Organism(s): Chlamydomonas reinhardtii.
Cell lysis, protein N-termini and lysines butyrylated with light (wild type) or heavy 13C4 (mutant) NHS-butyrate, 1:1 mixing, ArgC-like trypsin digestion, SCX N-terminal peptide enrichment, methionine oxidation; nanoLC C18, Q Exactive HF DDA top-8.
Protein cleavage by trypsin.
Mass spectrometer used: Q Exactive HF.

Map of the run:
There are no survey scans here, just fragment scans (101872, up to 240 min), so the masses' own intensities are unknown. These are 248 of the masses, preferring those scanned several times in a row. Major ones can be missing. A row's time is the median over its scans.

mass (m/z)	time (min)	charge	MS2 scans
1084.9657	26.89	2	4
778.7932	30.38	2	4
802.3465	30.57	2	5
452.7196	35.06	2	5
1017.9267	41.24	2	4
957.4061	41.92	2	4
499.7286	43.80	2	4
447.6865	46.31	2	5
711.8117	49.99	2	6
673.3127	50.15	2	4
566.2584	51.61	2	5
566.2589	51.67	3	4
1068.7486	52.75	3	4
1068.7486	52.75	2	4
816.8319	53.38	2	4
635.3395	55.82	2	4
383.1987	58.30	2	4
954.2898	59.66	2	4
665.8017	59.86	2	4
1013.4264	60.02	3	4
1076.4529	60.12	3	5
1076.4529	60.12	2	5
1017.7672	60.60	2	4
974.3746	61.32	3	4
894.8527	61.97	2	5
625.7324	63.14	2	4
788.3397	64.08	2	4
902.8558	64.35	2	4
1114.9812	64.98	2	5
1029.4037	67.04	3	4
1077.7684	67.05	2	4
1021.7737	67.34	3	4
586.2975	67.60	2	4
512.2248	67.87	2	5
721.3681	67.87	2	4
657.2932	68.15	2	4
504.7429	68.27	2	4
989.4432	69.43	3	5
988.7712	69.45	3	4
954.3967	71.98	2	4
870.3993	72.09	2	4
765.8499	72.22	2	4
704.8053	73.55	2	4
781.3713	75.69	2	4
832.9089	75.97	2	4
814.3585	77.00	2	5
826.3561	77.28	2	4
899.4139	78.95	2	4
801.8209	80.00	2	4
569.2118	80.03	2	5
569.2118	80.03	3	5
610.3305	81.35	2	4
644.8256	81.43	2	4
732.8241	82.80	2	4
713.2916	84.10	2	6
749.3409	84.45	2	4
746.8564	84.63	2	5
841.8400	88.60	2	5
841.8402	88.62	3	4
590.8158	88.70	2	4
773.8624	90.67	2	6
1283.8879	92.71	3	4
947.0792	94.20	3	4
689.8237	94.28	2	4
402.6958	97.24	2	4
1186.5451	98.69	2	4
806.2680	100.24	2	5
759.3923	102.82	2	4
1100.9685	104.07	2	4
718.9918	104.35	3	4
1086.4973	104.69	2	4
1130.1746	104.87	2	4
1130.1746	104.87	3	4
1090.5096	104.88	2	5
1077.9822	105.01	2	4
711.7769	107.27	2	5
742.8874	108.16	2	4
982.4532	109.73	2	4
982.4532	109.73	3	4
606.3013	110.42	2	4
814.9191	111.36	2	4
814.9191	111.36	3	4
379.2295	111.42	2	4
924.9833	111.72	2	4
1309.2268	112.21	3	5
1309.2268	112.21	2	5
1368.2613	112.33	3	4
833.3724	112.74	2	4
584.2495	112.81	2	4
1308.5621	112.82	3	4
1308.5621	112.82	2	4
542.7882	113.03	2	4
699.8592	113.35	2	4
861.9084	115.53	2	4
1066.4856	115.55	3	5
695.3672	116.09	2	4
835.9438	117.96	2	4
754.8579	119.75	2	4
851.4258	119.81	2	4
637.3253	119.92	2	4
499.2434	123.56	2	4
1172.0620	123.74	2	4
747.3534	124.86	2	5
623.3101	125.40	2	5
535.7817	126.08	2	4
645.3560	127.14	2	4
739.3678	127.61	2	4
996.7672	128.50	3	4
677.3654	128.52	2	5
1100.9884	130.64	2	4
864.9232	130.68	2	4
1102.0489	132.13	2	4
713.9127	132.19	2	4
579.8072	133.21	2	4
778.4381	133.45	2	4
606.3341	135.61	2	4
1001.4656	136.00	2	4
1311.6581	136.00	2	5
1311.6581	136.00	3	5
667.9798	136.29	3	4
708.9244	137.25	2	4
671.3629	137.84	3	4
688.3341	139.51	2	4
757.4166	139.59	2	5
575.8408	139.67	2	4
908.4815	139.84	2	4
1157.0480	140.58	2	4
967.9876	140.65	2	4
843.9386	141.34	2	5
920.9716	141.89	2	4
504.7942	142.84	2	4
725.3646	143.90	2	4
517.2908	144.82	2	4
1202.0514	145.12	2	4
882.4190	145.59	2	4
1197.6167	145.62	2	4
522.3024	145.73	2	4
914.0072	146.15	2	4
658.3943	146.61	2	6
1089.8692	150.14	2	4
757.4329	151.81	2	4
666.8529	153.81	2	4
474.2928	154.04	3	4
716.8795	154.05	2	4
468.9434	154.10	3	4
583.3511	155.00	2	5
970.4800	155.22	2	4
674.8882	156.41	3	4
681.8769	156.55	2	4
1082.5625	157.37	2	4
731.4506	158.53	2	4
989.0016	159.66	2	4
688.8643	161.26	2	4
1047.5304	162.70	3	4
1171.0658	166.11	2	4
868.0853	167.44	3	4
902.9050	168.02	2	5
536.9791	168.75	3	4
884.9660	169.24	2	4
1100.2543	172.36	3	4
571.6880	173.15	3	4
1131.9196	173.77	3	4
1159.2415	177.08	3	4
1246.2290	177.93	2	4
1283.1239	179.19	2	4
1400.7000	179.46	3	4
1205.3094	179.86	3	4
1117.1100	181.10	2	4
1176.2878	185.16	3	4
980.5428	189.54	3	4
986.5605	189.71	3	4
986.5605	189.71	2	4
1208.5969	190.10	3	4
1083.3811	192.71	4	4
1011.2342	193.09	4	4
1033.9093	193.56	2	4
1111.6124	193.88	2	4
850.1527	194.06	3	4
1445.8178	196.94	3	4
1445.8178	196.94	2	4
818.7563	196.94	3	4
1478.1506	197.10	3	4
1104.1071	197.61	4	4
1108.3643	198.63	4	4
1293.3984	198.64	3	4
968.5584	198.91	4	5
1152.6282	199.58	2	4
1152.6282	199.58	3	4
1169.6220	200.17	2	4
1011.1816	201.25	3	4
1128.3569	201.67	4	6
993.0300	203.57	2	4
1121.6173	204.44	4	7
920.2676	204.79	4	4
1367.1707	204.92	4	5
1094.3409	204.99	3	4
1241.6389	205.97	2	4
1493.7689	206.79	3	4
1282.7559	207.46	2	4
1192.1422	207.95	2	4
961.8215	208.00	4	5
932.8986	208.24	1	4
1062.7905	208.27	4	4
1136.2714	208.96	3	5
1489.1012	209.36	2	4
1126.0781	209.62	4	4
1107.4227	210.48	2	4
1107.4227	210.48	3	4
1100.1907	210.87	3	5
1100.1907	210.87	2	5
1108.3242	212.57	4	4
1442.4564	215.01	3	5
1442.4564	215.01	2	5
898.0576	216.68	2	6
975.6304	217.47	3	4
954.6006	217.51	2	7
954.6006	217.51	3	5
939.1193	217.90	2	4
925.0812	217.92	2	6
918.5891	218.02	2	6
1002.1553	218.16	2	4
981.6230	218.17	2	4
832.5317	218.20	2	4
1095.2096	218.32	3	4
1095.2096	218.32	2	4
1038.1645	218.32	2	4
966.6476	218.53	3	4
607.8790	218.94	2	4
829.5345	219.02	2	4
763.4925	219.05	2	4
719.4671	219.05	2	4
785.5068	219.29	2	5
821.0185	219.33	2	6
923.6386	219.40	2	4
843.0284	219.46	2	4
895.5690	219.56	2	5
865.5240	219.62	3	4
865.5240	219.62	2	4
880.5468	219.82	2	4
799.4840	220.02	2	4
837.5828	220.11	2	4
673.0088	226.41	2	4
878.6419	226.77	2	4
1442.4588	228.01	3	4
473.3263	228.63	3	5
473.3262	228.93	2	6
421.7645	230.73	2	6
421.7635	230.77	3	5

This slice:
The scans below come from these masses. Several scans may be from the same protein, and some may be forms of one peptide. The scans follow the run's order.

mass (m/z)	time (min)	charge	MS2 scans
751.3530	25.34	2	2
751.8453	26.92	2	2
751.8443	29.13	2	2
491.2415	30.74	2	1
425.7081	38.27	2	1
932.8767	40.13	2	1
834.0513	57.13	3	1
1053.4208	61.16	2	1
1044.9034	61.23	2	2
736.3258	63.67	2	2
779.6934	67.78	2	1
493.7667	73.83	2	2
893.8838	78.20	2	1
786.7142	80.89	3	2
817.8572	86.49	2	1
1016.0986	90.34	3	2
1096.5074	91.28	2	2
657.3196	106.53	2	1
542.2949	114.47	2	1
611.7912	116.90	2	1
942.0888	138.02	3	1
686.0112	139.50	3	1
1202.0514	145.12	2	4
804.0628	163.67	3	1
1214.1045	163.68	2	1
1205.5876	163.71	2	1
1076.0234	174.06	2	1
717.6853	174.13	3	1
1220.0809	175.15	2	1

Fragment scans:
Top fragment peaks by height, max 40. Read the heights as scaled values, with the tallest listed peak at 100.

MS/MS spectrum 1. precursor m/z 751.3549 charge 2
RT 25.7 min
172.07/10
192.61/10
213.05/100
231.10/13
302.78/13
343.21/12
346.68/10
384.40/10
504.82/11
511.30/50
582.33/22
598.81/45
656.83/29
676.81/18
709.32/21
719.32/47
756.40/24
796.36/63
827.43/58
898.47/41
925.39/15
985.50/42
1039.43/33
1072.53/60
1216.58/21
Annotation: 172.07 b2+, 343.21 y3+, 511.30 y5+, 582.33 y6+, 756.40 y8+, 827.43 y9+, 898.47 y10+, 985.50 y11+, 1072.53 y12+, 1216.58 y14+
Candidates, best first:
1. NGNGSSSAASSAPAPAR, near certain
Source protein: Uncharacterized protein (CHLRE_10g436550v5, A0A2K3DA85)

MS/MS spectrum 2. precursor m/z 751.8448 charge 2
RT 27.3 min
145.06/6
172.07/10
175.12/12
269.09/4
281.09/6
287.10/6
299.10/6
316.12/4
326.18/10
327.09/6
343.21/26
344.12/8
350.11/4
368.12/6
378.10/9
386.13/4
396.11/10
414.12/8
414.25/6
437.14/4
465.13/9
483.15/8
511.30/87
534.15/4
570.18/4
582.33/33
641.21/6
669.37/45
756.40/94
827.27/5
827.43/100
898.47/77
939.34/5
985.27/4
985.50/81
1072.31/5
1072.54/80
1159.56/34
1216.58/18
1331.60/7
Relative to scan 1, this peptide measures about 0.98 Da heavier. Shared peaks include that scan's y3+, y5+, y6+, y8+, y9+, y10+, y11+ and y12+.
Annotation: 145.06 int GS, 172.07 b2+, 175.12 y1+, 269.09 b3-H2O+, 287.10 b3+, 326.18 y3-NH3+, 327.09 b4-NH3+, 343.21 y3+, 344.12 b4+, 414.25 y4+, 511.30 y5+, 582.33 y6+, 669.37 y7+, 756.40 y8+, 827.43 y9+, 898.47 y10+, 985.50 y11+, 1072.54 y12+, 1159.56 y13+
Candidates, best first:
1. NGN[Deamidated]GSSSAASSAPAPAR, very likely
Source protein: Uncharacterized protein (CHLRE_10g436550v5, A0A2K3DA85)

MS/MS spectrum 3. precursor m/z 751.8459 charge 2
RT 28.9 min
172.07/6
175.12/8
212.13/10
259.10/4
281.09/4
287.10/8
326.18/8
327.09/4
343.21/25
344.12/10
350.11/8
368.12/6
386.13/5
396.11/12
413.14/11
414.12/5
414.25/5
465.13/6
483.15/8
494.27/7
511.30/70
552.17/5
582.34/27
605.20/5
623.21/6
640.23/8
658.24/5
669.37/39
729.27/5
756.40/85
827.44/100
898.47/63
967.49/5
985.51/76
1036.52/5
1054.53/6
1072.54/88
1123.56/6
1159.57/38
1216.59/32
The same precursor as scan 2, but 2 min later. The peaks in common include scan 2's y6+, y7+, y8+, y9+, y10+, y11+, y12+ and y13+.
Annotation: 172.07 b2+, 175.12 y1+, 259.10 a3+, 287.10 b3+, 326.18 y3-NH3+, 327.09 b4-NH3+, 343.21 y3+, 344.12 b4+, 413.14 b5-H2O+, 414.12 b5-NH3+, 414.25 y4+, 494.27 y5-NH3+, 511.30 y5+, 582.34 y6+, 658.24 b8-H2O+, 669.37 y7+, 729.27 b9-H2O+, 756.40 y8+, 827.44 y9+, 898.47 y10+, 967.49 y11-H2O+, 985.51 y11+, 1054.53 y12-H2O+, 1072.54 y12+, 1159.57 y13+, 1216.59 y14+
Candidates, best first:
1. NGN[Deamidated]GSSSAASSAPAPAR, likely
2. N[Deamidated]GNGSSSAASSAPAPAR, long shot
Source protein: Uncharacterized protein (CHLRE_10g436550v5, A0A2K3DA85)

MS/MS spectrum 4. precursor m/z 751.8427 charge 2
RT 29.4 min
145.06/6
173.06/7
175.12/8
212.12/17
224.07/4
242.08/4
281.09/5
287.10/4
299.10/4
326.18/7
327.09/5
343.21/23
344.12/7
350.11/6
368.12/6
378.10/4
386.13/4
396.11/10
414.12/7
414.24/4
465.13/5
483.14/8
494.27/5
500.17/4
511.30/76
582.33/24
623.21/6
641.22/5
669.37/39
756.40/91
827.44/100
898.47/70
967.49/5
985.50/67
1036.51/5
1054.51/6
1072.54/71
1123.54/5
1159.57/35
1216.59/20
The same precursor as scan 2, but 2 min later. A modification may sit on another residue here, which would move the fragments between the two sites. The peaks in common include scan 2's y6+, y7+, y8+, y9+, y10+, y11+, y12+ and y13+.
Annotation: 145.06 a2+, 173.06 b2+, 175.12 y1+, 287.10 b3+, 326.18 y3-NH3+, 327.09 b4-NH3+, 343.21 y3+, 344.12 b4+, 414.12 b5-NH3+, 414.24 y4+, 494.27 y5-NH3+, 500.17 b6-H2O+, 511.30 y5+, 582.33 y6+, 669.37 y7+, 756.40 y8+, 827.44 y9+, 898.47 y10+, 967.49 y11-H2O+, 985.50 y11+, 1072.54 y12+, 1159.57 y13+, 1216.59 y14+
Candidates, best first:
1. N[Deamidated]GNGSSSAASSAPAPAR, likely
2. NGN[Deamidated]GSSSAASSAPAPAR, long shot
Source protein: Uncharacterized protein (CHLRE_10g436550v5, A0A2K3DA85)

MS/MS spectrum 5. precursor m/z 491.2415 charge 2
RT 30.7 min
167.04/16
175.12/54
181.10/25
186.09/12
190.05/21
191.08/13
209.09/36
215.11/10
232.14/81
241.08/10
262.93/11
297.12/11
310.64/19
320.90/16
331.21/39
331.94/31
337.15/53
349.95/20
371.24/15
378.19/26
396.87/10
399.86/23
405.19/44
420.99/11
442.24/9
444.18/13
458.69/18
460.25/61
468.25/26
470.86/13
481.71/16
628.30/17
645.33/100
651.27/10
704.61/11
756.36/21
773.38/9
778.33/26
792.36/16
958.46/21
Annotation: 175.12 y1+, 181.10 a2+, 186.09 int QG, 191.08 b2-H2O+, 209.09 b2+, 215.11 y2-NH3+, 232.14 y2+, 331.21 y3+, 337.15 b3+, 378.19 y7-H2O++, 442.24 y4-H2O+, 460.25 y4+, 628.30 y6-NH3+, 645.33 y6+, 651.27 b6+, 756.36 y7-NH3+, 773.38 y7+
Candidates, best first:
1. [Gln->pyro-Glu]-QPQGQEVGR, near certain
Source protein: Nucleotide-diphospho-sugar transferase domain-containing protein (CHLRE_09g413800v5, A0A2K3DFV3)

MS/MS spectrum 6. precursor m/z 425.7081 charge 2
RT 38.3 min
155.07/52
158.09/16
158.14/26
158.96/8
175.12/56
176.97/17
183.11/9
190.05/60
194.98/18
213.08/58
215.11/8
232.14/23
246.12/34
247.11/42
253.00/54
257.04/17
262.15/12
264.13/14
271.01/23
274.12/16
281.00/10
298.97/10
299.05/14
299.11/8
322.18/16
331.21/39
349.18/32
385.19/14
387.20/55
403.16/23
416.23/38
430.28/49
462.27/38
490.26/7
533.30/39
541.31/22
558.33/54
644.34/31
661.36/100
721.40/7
Annotation: 158.09 y1-NH3+, 175.12 y1+, 190.05 b1+, 262.15 y2+, 322.18 y6-H2O++, 349.18 y3+, 462.27 y4+, 533.30 y5+, 644.34 y6-NH3+, 661.36 y6+
Candidates, best first:
1. [Acetyl]-M[Oxidation]QALSSR, very likely
Source protein: Photosystem I reaction center subunit IV, chloroplastic (PSAE, P12352)

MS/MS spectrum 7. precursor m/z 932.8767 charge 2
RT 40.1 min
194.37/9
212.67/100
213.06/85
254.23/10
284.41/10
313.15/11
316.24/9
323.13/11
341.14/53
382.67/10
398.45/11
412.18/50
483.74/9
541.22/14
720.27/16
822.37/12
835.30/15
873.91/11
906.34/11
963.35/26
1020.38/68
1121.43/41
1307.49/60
Annotation: 341.14 b4-NH3+, 412.18 b5-NH3+, 541.22 b6-NH3+, 720.27 y6+, 835.30 y7+, 906.34 y8+, 963.35 y9+, 1020.38 y10+, 1121.43 y11+, 1307.49 y13+
Candidates, best first:
1. QASAAEGETGGADDDGEER, very likely
Source protein: Haem-binding uptake Tiki superfamily ChaN domain-containing protein (CHLRE_11g475750v5, A0A2K3D8C1)

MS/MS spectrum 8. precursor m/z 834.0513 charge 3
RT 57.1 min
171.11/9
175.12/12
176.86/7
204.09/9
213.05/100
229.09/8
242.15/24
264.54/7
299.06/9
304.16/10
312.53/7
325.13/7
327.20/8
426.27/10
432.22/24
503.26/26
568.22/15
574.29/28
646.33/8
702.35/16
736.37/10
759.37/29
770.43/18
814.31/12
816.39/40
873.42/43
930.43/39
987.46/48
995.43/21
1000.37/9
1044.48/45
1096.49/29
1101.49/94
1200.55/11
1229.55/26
Annotation: 171.11 b2+, 175.12 y1+, 229.09 int GGGG, 242.15 b3+, 304.16 y2+, 327.20 int AALA, 426.27 b5+, 432.22 y4+, 503.26 y5+, 574.29 y6+, 702.35 y8+, 759.37 y9+, 816.39 y10+, 873.42 y11+, 930.43 y12+, 987.46 y13+, 1044.48 y14+, 1101.49 y15+, 1200.55 b15+, 1229.55 y17+
Candidates, best first:
1. VAALASGTDGGDGAGAGAGGGGGGGGAAAGAER, near certain
Source protein: Glycerophosphodiester phosphodiesterase (CHLRE_04g219350v5, A0A2K3DU43)

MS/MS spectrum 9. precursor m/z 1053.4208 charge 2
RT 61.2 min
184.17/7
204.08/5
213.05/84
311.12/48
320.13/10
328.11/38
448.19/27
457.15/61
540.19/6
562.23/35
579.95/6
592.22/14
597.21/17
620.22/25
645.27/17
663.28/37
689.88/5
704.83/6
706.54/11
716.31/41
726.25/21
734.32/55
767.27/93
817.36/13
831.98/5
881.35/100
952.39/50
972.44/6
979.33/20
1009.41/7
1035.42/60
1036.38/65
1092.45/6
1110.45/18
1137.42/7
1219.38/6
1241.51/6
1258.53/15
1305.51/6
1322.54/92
Annotation: 311.12 y2+, 320.13 b3-NH3+, 328.11 int DPD, 448.19 b4-NH3+, 457.15 int PDDE, 540.19 int PDPDD, 562.23 b5-NH3+, 620.22 int PDDEY, 663.28 b6-NH3+, 734.32 b7-NH3+, 767.27 y6+, 881.35 b8-NH3+, 952.39 b9-NH3+, 979.33 y8+, 1036.38 y9+, 1110.45 b11-NH3+, 1137.42 y10+, 1322.54 b13-NH3+
Candidates, best first:
1. QAHQNTAM[Oxidation]ATGPDPDDEYE, very likely
Source protein: ATP-dependent Clp protease ATP-binding subunit CLPT3, chloroplastic (CLPT3, A8ID95)

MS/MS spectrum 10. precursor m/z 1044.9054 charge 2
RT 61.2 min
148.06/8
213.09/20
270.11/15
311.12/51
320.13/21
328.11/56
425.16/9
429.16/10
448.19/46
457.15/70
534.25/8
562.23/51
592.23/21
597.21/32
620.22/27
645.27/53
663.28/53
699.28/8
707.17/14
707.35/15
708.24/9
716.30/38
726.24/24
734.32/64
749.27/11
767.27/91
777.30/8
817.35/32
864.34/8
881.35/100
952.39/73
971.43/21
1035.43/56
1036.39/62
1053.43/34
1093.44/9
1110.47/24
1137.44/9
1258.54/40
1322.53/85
Against scan 9, the neutral mass is about 17.03 Da lighter. Shared peaks include scan 9's y2+, y6+, y9+ and y10+.
Annotation: 148.06 y1+, 213.09 int PD, 270.11 int GPD, 311.12 y2+, 320.13 b3+, 328.11 int DPD, 425.16 int PDPD, 448.19 b4+, 457.15 int PDDE, 562.23 b5+, 620.22 int PDDEY, 645.27 b6-H2O+, 663.28 b6+, 716.30 b7-H2O+, 734.32 b7+, 749.27 y6-H2O+, 767.27 y6+, 817.35 b8-CH4SO+, 864.34 b8-NH3+, 881.35 b8+, 952.39 b9+, 1035.43 b10-H2O+, 1036.39 y9+, 1053.43 b10+, 1093.44 b11-NH3+, 1110.47 b11+, 1137.44 y10+, 1258.54 b13-CH4SO+, 1322.53 b13+
Candidates, best first:
1. [Gln->pyro-Glu]-QAHQNTAM[Oxidation]ATGPDPDDEYE, near certain
Source protein: ATP-dependent Clp protease ATP-binding subunit CLPT3, chloroplastic (CLPT3, A8ID95)

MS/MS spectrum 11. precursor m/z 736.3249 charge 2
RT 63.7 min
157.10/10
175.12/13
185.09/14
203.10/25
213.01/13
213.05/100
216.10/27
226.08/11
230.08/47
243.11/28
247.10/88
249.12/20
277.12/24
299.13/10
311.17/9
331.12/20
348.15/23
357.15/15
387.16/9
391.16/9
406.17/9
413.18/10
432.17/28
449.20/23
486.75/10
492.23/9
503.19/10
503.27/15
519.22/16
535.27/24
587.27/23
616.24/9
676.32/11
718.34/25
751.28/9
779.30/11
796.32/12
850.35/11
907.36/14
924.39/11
Annotation: 157.10 int GV, 185.09 int TT-H2O, 203.10 int TT, 216.10 int TN, 230.08 y2-NH3+, 243.11 int NQ, 247.10 y2+, 249.12 a2+, 277.12 b2+, 331.12 y3-NH3+, 348.15 y3+, 357.15 int NQN, 391.16 b3+, 406.17 int QNY, 432.17 y4-NH3+, 449.20 y4+, 519.22 b4+, 587.27 y6-H2O+, 616.24 b5-NH3+, 676.32 y7+, 779.30 b6-NH3+, 796.32 b6+, 907.36 b8-NH3+, 924.39 b8+
Candidates, best first:
1. FENQNYAGVTTNN, near certain
Source protein: Photosystem I reaction center subunit IV, chloroplastic (PSAE, P12352)

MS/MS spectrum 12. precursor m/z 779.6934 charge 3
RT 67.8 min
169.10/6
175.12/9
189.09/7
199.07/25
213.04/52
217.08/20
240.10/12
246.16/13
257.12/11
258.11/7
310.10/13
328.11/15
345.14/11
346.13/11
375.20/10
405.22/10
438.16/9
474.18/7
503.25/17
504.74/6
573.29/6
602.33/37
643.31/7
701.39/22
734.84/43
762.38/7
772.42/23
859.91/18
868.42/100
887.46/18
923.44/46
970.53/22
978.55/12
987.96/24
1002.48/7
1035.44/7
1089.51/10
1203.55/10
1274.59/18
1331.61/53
Annotation: 169.10 int PA, 175.12 y1+, 189.09 a2+, 199.07 b2-H2O+, 217.08 b2+, 240.10 int EQ-H2O, 246.16 y2+, 257.12 int QQ, 258.11 int EQ, 328.11 b3-H2O+, 345.14 int SEQ, 346.13 b3+, 375.20 y3+, 405.22 int PAVH, 474.18 b4+, 503.25 y4+, 602.33 y5+, 701.39 y6+, 734.84 y14++, 772.42 y7+, 859.91 y17-NH3++, 868.42 y17++, 887.46 y8+, 923.44 y18-H2O++, 987.96 y19-NH3++, 1002.48 y9+, 1089.51 y10+, 1203.55 y11+, 1274.59 y12+, 1331.61 y13+
Candidates, best first:
1. [Acetyl]-SSEQQPAVHGANSDDAVVQEAR, near certain
Source protein: S-adenosyl-L-methionine-dependent methyltransferase (CHLRE_11g478300v5, A0A2K3D8H7)

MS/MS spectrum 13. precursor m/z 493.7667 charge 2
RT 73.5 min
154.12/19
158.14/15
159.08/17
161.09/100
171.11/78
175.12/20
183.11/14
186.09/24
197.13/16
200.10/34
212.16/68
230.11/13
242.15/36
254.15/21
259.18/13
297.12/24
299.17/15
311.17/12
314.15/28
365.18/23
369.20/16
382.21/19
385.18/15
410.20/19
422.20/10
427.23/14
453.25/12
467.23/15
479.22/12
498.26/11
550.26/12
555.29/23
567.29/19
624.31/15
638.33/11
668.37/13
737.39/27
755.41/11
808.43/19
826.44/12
Annotation: 161.09 y2+, 171.11 b2+, 230.11 int SAA, 242.15 b3+, 299.17 int GQL, 314.15 int QGQ, 385.18 int AQGQ, 410.20 b5-NH3+, 427.23 b5+, 555.29 b6+, 668.37 b7+, 737.39 b8-H2O+, 755.41 b8+, 808.43 b9-H2O+, 826.44 b9+
Candidates, best first:
1. GLAQGQLSAAA, near certain
Source protein: Carbohydrate kinase PfkB domain-containing protein (CHLRE_09g387050v5, A0A2K3DDR4)

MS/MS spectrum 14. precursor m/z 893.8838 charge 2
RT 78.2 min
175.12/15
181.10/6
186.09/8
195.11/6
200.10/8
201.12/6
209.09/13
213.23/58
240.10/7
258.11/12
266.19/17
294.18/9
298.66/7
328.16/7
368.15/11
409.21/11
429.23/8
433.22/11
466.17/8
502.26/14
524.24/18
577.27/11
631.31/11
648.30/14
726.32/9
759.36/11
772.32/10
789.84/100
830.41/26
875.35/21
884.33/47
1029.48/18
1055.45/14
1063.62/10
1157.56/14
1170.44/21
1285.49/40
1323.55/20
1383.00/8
Annotation: 175.12 y1+, 181.10 a2+, 195.11 int PP, 209.09 b2+, 240.10 int EAG-H2O, 258.11 int EAG, 294.18 int PPV, 409.21 int PPVD, 433.22 y5+, 502.26 b5+, 524.24 int PPVDD, 577.27 y7+, 648.30 y8+, 789.84 y16++, 875.35 y10-NH3+, 1055.45 y11+, 1170.44 y12+, 1285.49 y13+
Candidates, best first:
1. [Gln->pyro-Glu]-QPPPVDDYDEAGSSGGGR, very likely
Source protein: SAM domain-containing protein (CHLRE_01g004550v5, A0A2K3E531)

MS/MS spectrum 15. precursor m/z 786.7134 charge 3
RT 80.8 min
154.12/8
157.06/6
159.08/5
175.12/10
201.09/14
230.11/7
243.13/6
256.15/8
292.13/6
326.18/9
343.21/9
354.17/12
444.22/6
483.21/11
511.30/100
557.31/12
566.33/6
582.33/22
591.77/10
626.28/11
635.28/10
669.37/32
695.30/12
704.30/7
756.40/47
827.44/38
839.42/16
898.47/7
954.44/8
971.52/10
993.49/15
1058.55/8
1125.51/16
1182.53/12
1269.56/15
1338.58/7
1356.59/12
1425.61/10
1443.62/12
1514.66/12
Compared with scan 2, the neutral mass is about 855.44 Da heavier. Shared peaks include scan 2's y1+, y3+, y5+, y6+, y7+, y8+, y9+ and y10+.
Annotation: 159.08 int SA, 175.12 y1+, 230.11 a2+, 243.13 int EL, 256.15 y5++, 343.21 y3+, 354.17 b3-NH3+, 483.21 b4-NH3+, 511.30 y5+, 582.33 y6+, 591.77 b11-NH3++, 635.28 b12-NH3++, 669.37 y7+, 756.40 y8+, 827.44 y9+, 839.42 b7-NH3+, 898.47 y10+, 1125.51 b10-NH3+, 1182.53 b11-NH3+, 1269.56 b12-NH3+, 1356.59 b13-NH3+
Candidates, best first:
1. QELESLRN[Deamidated]GNGSSSAASSAPAPAR, toss-up
2. QELESLRNGN[Deamidated]GSSSAASSAPAPAR, long shot
Source protein: Uncharacterized protein (CHLRE_10g436550v5, A0A2K3DA85)

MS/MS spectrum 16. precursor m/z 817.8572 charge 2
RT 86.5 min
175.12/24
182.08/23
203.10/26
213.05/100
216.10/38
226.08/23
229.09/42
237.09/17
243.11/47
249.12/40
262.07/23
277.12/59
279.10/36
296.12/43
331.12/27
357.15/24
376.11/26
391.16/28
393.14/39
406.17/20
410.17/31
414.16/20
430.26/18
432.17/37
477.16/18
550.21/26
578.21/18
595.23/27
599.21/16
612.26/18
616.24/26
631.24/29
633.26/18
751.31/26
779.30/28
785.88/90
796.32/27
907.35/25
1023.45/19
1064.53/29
Relative to scan 11, this peptide measures about 163.06 Da heavier. The peaks in common include scan 11's b2+, b3+ and b6+. Shifted by that mass: that scan's y2+ to 410.17 (y3+ here), y4+ to 612.26 (y5+ here).
Annotation: 182.08 y1+, 249.12 a2+, 277.12 b2+, 279.10 y2-NH3+, 296.12 y2+, 357.15 int NQN, 391.16 b3+, 393.14 y3-NH3+, 406.17 int QNY, 410.17 y3+, 595.23 y5-NH3+, 612.26 y5+, 616.24 b5-NH3+, 633.26 b5+, 779.30 b6-NH3+, 796.32 b6+, 907.35 b8-NH3+, 1023.45 b9+
Candidates, best first:
1. FENQNYAGVTTNNY, near certain
Source protein: Photosystem I reaction center subunit IV, chloroplastic (PSAE, P12352)

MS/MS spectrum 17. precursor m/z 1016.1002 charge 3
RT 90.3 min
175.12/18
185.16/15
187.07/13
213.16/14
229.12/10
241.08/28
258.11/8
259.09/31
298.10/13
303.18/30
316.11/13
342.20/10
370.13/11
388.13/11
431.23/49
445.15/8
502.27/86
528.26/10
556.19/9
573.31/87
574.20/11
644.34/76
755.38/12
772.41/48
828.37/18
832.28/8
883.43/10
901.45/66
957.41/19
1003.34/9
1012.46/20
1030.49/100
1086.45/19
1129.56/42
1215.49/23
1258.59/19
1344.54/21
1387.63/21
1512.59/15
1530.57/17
Annotation: 175.12 y1+, 185.16 a2+, 187.07 int AD, 213.16 b2+, 229.12 int EV, 241.08 int EE-H2O, 258.11 int EQ, 259.09 int EE, 298.10 int EAD-H2O, 303.18 y2+, 316.11 int EAD, 342.20 b3+, 388.13 int EEE, 431.23 y3+, 445.15 int GEEE, 502.27 y4+, 528.26 b5+, 573.31 y5+, 644.34 y6+, 755.38 y7-NH3+, 772.41 y7+, 828.37 b9+, 883.43 y8-H2O+, 901.45 y8+, 957.41 b10+, 1012.46 y9-H2O+, 1030.49 y9+, 1086.45 b11+, 1129.56 y10+, 1215.49 b12+, 1258.59 y11+, 1344.54 b13+, 1387.63 y12+, 1512.59 b15-H2O+
Candidates, best first:
1. VIEADGGGEEEEEGEEEEVEEQAAAQQR, near certain
Source protein: HRDC domain-containing protein (CHLRE_12g512250v5, A0A2K3D2H5)

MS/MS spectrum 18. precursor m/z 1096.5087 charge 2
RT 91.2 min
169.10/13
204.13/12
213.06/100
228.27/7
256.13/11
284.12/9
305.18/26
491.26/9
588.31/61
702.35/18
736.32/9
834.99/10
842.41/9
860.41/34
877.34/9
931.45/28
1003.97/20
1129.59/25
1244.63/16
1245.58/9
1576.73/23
Annotation: 169.10 int AP, 204.13 y2+, 256.13 a3+, 284.12 b3+, 305.18 y3+, 491.26 y4+, 588.31 y5+, 702.35 y6+, 842.41 y8-H2O+, 860.41 y8+, 877.34 b10+, 931.45 y9+, 1129.59 y10+, 1244.63 y11+, 1576.73 y15+
Candidates, best first:
1. DAPASSSSSSADK[Butyryl]AGTNPWTGK, very likely
Source protein: Uncharacterized protein (CHLRE_10g436550v5, A0A2K3DA85)

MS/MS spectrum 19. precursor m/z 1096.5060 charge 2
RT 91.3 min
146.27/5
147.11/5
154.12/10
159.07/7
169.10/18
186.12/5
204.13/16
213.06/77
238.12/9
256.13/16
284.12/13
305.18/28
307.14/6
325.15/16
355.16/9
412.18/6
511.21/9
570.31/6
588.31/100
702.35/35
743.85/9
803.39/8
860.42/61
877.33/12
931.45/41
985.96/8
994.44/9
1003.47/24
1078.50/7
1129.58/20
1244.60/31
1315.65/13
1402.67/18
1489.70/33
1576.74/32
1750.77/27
Same precursor as scan 18 and at about the same time. Shared peaks include that scan's y2+, y3+, y5+, y6+, y8+, y9+, y10+ and y15+.
Annotation: 147.11 y1+, 159.07 a2+, 169.10 int AP, 186.12 y2-H2O+, 204.13 y2+, 256.13 a3+, 284.12 b3+, 305.18 y3+, 355.16 b4+, 511.21 b6-H2O+, 570.31 y5-H2O+, 588.31 y5+, 702.35 y6+, 803.39 y7+, 860.42 y8+, 877.33 b10+, 931.45 y9+, 994.44 y20-H2O++, 1003.47 y20++, 1129.58 y10+, 1244.60 y11+, 1315.65 y12+, 1402.67 y13+, 1489.70 y14+, 1576.74 y15+, 1750.77 y17+
Candidates, best first:
1. DAPASSSSSSADK[Butyryl]AGTNPWTGK, very likely
Source protein: Uncharacterized protein (CHLRE_10g436550v5, A0A2K3DA85)

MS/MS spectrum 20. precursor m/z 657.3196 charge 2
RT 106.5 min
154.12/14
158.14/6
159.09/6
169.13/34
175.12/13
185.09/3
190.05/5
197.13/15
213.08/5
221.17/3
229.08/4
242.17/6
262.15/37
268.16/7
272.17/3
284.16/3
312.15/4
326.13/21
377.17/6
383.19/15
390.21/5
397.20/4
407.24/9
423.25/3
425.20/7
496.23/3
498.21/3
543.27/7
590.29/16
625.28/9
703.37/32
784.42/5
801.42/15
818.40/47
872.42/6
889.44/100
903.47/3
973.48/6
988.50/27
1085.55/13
Annotation: 169.13 int PV-CO, 175.12 y1+, 185.09 int DP-CO, 197.13 int PV, 213.08 int DP, 229.08 b2+, 262.15 y2+, 268.16 int PVA, 312.15 int DPV, 326.13 b3+, 377.17 y3+, 383.19 int DPVA, 425.20 b4+, 496.23 b5+, 543.27 y10++, 590.29 y5+, 703.37 y6+, 818.40 y7+, 889.44 y8+, 988.50 y9+, 1085.55 y10+
Candidates, best first:
1. [Acetyl]-ADPVADINVDSR, near certain
Source protein: Uncharacterized protein (CHLRE_09g407750v5, A8J7T8)

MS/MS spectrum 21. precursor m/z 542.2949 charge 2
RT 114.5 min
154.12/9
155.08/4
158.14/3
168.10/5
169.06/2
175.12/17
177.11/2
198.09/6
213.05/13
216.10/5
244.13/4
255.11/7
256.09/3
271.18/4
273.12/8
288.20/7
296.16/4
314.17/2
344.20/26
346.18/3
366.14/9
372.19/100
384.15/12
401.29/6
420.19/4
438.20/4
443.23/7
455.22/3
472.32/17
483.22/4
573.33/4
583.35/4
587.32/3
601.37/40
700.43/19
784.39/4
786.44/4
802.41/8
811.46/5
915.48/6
Annotation: 169.06 b2+, 175.12 y1+, 255.11 int GSQ-H2O, 256.09 b3+, 271.18 y2-NH3+, 273.12 int GSQ, 288.20 y2+, 296.16 int EAL-H2O, 314.17 int EAL, 366.14 b4-H2O+, 384.15 b4+, 401.29 y3+, 455.22 a5+, 472.32 y4+, 483.22 b5+, 583.35 y5-H2O+, 601.37 y5+, 700.43 y6+, 811.46 y7-NH3+
Candidates, best first:
1. [Gln->pyro-Glu]-QGSQVEALIR, near certain
Source protein: SAM domain-containing protein (CHLRE_01g004550v5, A0A2K3E531)

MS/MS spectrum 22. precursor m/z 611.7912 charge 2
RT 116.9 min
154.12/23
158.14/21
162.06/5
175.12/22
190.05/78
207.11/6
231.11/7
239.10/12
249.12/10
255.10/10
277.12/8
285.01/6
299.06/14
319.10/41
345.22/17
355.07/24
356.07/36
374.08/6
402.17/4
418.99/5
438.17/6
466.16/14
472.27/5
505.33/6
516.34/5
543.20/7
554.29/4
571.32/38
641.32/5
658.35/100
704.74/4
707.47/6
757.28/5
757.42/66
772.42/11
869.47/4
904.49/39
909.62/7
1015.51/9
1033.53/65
Annotation: 162.06 a1+, 175.12 y1+, 190.05 b1+, 249.12 int EF-CO, 255.10 b2-CH4SO+, 277.12 int EF, 319.10 b2+, 345.22 y3+, 402.17 b3-CH4SO+, 438.17 a3+, 466.16 b3+, 554.29 y5-NH3+, 571.32 y5+, 641.32 y6-NH3+, 658.35 y6+, 757.42 y7+, 904.49 y8+, 1033.53 y9+
Candidates, best first:
1. [Acetyl]-M[Oxidation]EFVSPEGLR, near certain
Source protein: Uncharacterized protein (CHLRE_06g284500v5, A8J275)

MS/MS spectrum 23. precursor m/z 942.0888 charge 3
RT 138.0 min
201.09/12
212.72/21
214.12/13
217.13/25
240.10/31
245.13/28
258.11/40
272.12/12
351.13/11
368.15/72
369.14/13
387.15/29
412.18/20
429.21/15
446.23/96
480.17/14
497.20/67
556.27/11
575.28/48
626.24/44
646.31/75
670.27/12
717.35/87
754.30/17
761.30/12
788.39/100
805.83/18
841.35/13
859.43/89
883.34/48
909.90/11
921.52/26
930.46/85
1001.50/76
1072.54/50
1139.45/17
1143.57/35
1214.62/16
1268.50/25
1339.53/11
Annotation: 201.09 int EA, 214.12 int AAA, 240.10 b2+, 258.11 int QE, 272.12 int EAA, 351.13 b3-NH3+, 368.15 b3+, 369.14 int QEE-H2O, 387.15 int QEE, 429.21 y4-NH3+, 446.23 y4+, 480.17 b4-NH3+, 497.20 b4+, 575.28 y5+, 626.24 b5+, 646.31 y6+, 717.35 y7+, 754.30 b6+, 788.39 y8+, 859.43 y9+, 883.34 b7+, 930.46 y10+, 1001.50 y11+, 1072.54 y12+, 1139.45 b9+, 1143.57 y13+, 1268.50 b10+, 1339.53 b11+
Candidates, best first:
1. [Gln->pyro-Glu]-QQQEEQEQQEAAEAAAAAAAAAAEPSSR, near certain
Source protein: Protein kintoun (pf13, B5BUZ8)

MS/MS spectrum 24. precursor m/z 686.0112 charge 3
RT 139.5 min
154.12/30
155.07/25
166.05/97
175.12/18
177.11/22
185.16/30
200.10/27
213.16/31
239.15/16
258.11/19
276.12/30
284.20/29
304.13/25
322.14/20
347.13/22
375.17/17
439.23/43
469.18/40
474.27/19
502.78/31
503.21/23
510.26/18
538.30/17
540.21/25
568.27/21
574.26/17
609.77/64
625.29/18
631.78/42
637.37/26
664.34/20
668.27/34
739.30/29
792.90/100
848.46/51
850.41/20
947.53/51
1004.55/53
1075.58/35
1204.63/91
Annotation: 166.05 y1+, 185.16 a2+, 200.10 int AAG, 213.16 b2+, 258.11 int GAE, 284.20 b3+, 304.13 y3-H2O+, 322.14 y3+, 375.17 int AM[Oxidation]GV, 439.23 int PGGVGA, 469.18 y4+, 540.21 y5+, 637.37 b8+, 668.27 y7+, 848.46 b11+, 947.53 b12+, 1004.55 b13+, 1075.58 b14+, 1204.63 b15+
Candidates, best first:
1. LVAAGPAGPGGVGAELAGAAM[Oxidation]GVM[Oxidation], near certain
Source protein: Nucleoporin Nup54 alpha-helical domain-containing protein (CHLRE_12g542950v5, A0A2K3D6R8)

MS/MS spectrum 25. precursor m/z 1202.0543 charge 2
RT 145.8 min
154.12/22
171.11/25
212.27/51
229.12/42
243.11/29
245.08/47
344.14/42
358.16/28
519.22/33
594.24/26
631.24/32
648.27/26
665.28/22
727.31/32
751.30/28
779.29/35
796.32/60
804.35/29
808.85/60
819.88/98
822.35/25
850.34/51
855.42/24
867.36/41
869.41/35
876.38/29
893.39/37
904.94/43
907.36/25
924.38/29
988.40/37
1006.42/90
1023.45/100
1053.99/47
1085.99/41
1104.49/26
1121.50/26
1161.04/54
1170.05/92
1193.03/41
Against scan 11, this peptide measures about 931.46 Da heavier. Recurring here: scan 11's b4+, b6+ and b8+.
Annotation: 344.14 int DEV, 358.16 int LDE, 519.22 b4+, 779.29 b6-NH3+, 796.32 b6+, 850.34 b7-NH3+, 867.36 b7+, 907.36 b8-NH3+, 924.38 b8+, 1006.42 b9-NH3+, 1023.45 b9+
Candidates, best first:
1. FENQNYAGVTTNNYALDEVVAA, toss-up
Source protein: Photosystem I reaction center subunit IV, chloroplastic (PSAE, P12352), if the peptide is right

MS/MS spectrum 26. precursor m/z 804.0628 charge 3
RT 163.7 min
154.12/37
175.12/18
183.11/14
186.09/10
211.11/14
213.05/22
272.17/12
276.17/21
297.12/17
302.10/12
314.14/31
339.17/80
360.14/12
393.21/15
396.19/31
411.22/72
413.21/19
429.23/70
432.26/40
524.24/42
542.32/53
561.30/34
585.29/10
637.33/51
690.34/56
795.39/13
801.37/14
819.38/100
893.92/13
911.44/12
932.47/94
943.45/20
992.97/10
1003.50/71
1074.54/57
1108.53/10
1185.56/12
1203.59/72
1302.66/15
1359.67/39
Annotation: 175.12 y1+, 183.11 a2+, 186.09 int QG, 211.11 b2+, 276.17 y2+, 302.10 int GED, 314.14 int QGQ, 339.17 b3+, 396.19 b4+, 413.21 int VQGQ, 432.26 y4+, 561.30 y5+, 637.33 b6+, 690.34 y6+, 801.37 y7-H2O+, 819.38 y7+, 932.47 y8+, 1003.50 y9+, 1074.54 y10+, 1108.53 b11+, 1185.56 y11-H2O+, 1203.59 y11+, 1302.66 y12+, 1359.67 y13+
Candidates, best first:
1. [Gln->pyro-Glu]-QVQGQLGEDLGVEAALEEEGVTR, near certain
Source protein: Glycoside hydrolase (CHLRE_03g171050v5, A0A2K3DX29)

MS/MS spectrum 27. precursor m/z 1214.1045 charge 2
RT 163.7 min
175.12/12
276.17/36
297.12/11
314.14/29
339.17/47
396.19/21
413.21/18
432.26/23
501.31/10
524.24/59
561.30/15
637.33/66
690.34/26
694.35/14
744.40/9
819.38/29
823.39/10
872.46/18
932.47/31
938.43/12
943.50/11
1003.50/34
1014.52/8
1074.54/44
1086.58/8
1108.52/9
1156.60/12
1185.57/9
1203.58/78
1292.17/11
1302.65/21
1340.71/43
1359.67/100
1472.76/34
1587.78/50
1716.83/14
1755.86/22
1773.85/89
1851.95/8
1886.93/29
Relative to scan 26, the neutral mass is about 17.03 Da heavier. The peaks in common include scan 26's y6+, y7+, y8+, y9+, y10+, y11+, y12+ and y13+. Moved by the same mass: scan 26's b4+ to 413.21.
Annotation: 175.12 y1+, 276.17 y2+, 314.14 int QGQ, 339.17 b3-NH3+, 396.19 b4-NH3+, 413.21 b4+, 432.26 y4+, 524.24 b5-NH3+, 561.30 y5+, 637.33 b6-NH3+, 690.34 y6+, 694.35 b7-NH3+, 819.38 y7+, 823.39 b8-NH3+, 932.47 y8+, 938.43 b9-NH3+, 1003.50 y9+, 1074.54 y10+, 1108.52 b11-NH3+, 1185.57 y11-H2O+, 1203.58 y11+, 1302.65 y12+, 1359.67 y13+, 1472.76 y14+, 1587.78 y15+, 1716.83 y16+, 1773.85 y17+, 1886.93 y18+
Candidates, best first:
1. QVQGQLGEDLGVEAALEEEGVTR, near certain
Source protein: Glycoside hydrolase (CHLRE_03g171050v5, A0A2K3DX29)

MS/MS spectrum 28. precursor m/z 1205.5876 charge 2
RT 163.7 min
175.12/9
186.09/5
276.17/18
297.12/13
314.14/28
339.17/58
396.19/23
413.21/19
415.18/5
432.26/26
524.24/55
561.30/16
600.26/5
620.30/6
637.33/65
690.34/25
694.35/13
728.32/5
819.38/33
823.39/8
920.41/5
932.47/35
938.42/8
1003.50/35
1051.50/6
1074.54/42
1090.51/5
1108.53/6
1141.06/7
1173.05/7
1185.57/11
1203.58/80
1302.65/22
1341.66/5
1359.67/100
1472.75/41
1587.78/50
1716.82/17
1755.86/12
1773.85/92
The same neutral mass as scan 26, in a different charge state and at about the same time. Shared peaks include that scan's y6+, y7+, y8+, y9+, y10+, y11+, y12+ and y13+.
Annotation: 175.12 y1+, 186.09 int QG, 276.17 y2+, 314.14 int QGQ, 339.17 b3+, 396.19 b4+, 413.21 int VQGQ, 432.26 y4+, 524.24 b5+, 561.30 y5+, 620.30 b6-NH3+, 637.33 b6+, 690.34 y6+, 694.35 b7+, 819.38 y7+, 823.39 b8+, 920.41 b9-H2O+, 932.47 y8+, 938.42 b9+, 1003.50 y9+, 1051.50 b10+, 1074.54 y10+, 1090.51 b11-H2O+, 1108.53 b11+, 1141.06 y22-H2O++, 1185.57 y11-H2O+, 1203.58 y11+, 1302.65 y12+, 1341.66 y13-H2O+, 1359.67 y13+, 1472.75 y14+, 1587.78 y15+, 1716.82 y16+, 1773.85 y17+
Candidates, best first:
1. [Gln->pyro-Glu]-QVQGQLGEDLGVEAALEEEGVTR, near certain
Source protein: Glycoside hydrolase (CHLRE_03g171050v5, A0A2K3DX29)

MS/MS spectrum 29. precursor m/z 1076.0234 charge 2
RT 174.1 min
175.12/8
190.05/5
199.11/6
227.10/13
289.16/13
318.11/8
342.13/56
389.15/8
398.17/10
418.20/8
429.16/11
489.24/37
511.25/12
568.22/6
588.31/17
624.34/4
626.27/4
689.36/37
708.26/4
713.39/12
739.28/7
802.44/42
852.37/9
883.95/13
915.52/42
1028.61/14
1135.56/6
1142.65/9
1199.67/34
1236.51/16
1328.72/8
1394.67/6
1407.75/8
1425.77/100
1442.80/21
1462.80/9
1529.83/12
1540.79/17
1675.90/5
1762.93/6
Annotation: 175.12 y1+, 199.11 int PE-CO, 227.10 int PE, 289.16 y2+, 342.13 int PED, 398.17 int PEGN, 418.20 y3+, 429.16 int SPED, 489.24 y4+, 511.25 int PEGNI, 568.22 int PEDPE, 588.31 y5+, 624.34 int PEGNII, 689.36 y6+, 708.26 b6-H2O+, 713.39 y13++, 802.44 y7+, 883.95 y16++, 915.52 y8+, 1028.61 y9+, 1142.65 y10+, 1199.67 y11+, 1236.51 b11+, 1328.72 y12+, 1407.75 y13-H2O+, 1425.77 y13+, 1540.79 y14+
Candidates, best first:
1. [Gln->pyro-Glu]-QWSPEDPEGNIILTVAENR, near certain
Source protein: Aminotransferase class I/classII large domain-containing protein (CHLRE_06g306400v5, A0A2K3DRG3)

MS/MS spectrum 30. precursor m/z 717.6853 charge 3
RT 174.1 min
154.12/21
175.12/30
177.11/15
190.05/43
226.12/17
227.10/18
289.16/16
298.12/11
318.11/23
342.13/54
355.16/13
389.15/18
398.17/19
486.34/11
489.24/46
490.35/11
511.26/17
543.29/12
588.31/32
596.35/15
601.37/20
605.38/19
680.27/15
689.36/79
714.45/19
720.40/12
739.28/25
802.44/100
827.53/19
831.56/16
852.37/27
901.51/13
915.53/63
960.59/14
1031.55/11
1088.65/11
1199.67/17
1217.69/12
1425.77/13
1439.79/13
The same neutral mass as scan 29, at another charge and at about the same time. The peaks in common include scan 29's y2+, y4+, y5+, y6+, y7+, y8+, y11+ and y13+.
Annotation: 175.12 y1+, 227.10 int PE, 289.16 y2+, 298.12 b2+, 342.13 int PED, 398.17 int PEGN, 489.24 y4+, 588.31 y5+, 689.36 y6+, 802.44 y7+, 915.53 y8+, 1199.67 y11+, 1425.77 y13+
Candidates, best first:
1. [Gln->pyro-Glu]-QWSPEDPEGNIILTVAENR, near certain
Source protein: Aminotransferase class I/classII large domain-containing protein (CHLRE_06g306400v5, A0A2K3DRG3)

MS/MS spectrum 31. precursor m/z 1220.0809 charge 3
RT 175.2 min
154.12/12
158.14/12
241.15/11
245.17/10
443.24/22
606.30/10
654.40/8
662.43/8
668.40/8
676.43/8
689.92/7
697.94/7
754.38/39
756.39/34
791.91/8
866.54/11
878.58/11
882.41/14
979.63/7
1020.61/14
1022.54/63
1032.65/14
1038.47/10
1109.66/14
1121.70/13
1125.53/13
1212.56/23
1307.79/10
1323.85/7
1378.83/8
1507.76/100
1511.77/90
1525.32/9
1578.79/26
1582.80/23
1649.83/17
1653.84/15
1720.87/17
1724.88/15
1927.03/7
Annotation: no assignments
Candidates, best first: none found

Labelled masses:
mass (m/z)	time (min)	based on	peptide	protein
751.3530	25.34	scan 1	NGNGSSSAASSAPAPAR	Uncharacterized protein (A0A2K3DA85)
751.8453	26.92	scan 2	NGN[Deamidated]GSSSAASSAPAPAR	Uncharacterized protein (A0A2K3DA85)
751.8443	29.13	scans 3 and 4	N[Deamidated]GNGSSSAASSAPAPAR (site uncertain)	Uncharacterized protein (A0A2K3DA85)
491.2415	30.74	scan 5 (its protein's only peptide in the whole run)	[Gln->pyro-Glu]-QPQGQEVGR	Nucleotide-diphospho-sugar transferase domain-containing protein (A0A2K3DFV3) (rests on one peptide)
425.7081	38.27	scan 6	[Acetyl]-M[Oxidation]QALSSR	PSAE
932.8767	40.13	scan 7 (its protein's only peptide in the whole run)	QASAAEGETGGADDDGEER	Haem-binding uptake Tiki superfamily ChaN domain-containing protein (A0A2K3D8C1) (rests on one peptide)
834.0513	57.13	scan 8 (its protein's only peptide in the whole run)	VAALASGTDGGDGAGAGAGGGGGGGGAAAGAER	Glycerophosphodiester phosphodiesterase (A0A2K3DU43) (rests on one peptide)
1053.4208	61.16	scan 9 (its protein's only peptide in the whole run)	QAHQNTAM[Oxidation]ATGPDPDDEYE	CLPT3 (rests on one peptide)
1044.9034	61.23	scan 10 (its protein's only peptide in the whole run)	[Gln->pyro-Glu]-QAHQNTAM[Oxidation]ATGPDPDDEYE	CLPT3 (rests on one peptide)
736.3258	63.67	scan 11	FENQNYAGVTTNN	PSAE
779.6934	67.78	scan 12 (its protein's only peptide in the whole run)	[Acetyl]-SSEQQPAVHGANSDDAVVQEAR	S-adenosyl-L-methionine-dependent methyltransferase (A0A2K3D8H7) (rests on one peptide)
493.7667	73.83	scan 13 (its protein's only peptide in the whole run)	GLAQGQLSAAA	Carbohydrate kinase PfkB domain-containing protein (A0A2K3DDR4) (rests on one peptide)
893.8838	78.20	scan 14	[Gln->pyro-Glu]-QPPPVDDYDEAGSSGGGR	SAM domain-containing protein (A0A2K3E531)
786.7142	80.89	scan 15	QELESLRN[Deamidated]GNGSSSAASSAPAPAR (uncertain)	Uncharacterized protein (A0A2K3DA85)
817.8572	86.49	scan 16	FENQNYAGVTTNNY	PSAE
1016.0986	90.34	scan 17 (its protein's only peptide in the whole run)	VIEADGGGEEEEEGEEEEVEEQAAAQQR	HRDC domain-containing protein (A0A2K3D2H5) (rests on one peptide)
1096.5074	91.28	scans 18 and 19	DAPASSSSSSADK[Butyryl]AGTNPWTGK	Uncharacterized protein (A0A2K3DA85)
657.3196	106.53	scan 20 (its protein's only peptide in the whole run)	[Acetyl]-ADPVADINVDSR	Uncharacterized protein (A8J7T8) (rests on one peptide)
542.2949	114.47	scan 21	[Gln->pyro-Glu]-QGSQVEALIR	SAM domain-containing protein (A0A2K3E531)
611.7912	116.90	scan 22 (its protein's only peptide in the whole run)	[Acetyl]-M[Oxidation]EFVSPEGLR	Uncharacterized protein (A8J275) (rests on one peptide)
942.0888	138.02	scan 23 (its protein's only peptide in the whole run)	[Gln->pyro-Glu]-QQQEEQEQQEAAEAAAAAAAAAAEPSSR	pf13 (rests on one peptide)
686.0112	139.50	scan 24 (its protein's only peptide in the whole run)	LVAAGPAGPGGVGAELAGAAM[Oxidation]GVM[Oxidation]	Nucleoporin Nup54 alpha-helical domain-containing protein (A0A2K3D6R8) (rests on one peptide)
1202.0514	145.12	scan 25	FENQNYAGVTTNNYALDEVVAA (uncertain)	PSAE, if the peptide is right
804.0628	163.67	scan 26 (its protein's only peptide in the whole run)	[Gln->pyro-Glu]-QVQGQLGEDLGVEAALEEEGVTR	Glycoside hydrolase (A0A2K3DX29) (rests on one peptide)
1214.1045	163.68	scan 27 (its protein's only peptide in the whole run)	QVQGQLGEDLGVEAALEEEGVTR	Glycoside hydrolase (A0A2K3DX29) (rests on one peptide)
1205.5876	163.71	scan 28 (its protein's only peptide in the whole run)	[Gln->pyro-Glu]-QVQGQLGEDLGVEAALEEEGVTR	Glycoside hydrolase (A0A2K3DX29) (rests on one peptide)
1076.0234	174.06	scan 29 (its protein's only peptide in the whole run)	[Gln->pyro-Glu]-QWSPEDPEGNIILTVAENR	Aminotransferase class I/classII large domain-containing protein (A0A2K3DRG3) (rests on one peptide)
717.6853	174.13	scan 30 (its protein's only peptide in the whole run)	[Gln->pyro-Glu]-QWSPEDPEGNIILTVAENR	Aminotransferase class I/classII large domain-containing protein (A0A2K3DRG3) (rests on one peptide)
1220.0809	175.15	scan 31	unassigned	-

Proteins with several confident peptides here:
- Scans 1, 2, 3, 4, 15, 18 and 19: 3 peptides of Uncharacterized protein (CHLRE_10g436550v5, A0A2K3DA85). These scans cover residues 65-88 and 278-299 of its 317 residues.
- Scans 6, 11 and 16: 3 peptides of Photosystem I reaction center subunit IV, chloroplastic (PSAE, P12352). These scans cover residues 1-7 and 75-88 of its 97 residues. Scan 25 may belong here too.
- Scans 14 and 21: 2 peptides of SAM domain-containing protein (CHLRE_01g004550v5, A0A2K3E531). These scans cover residues 594-611 and 628-637 of its 1306 residues.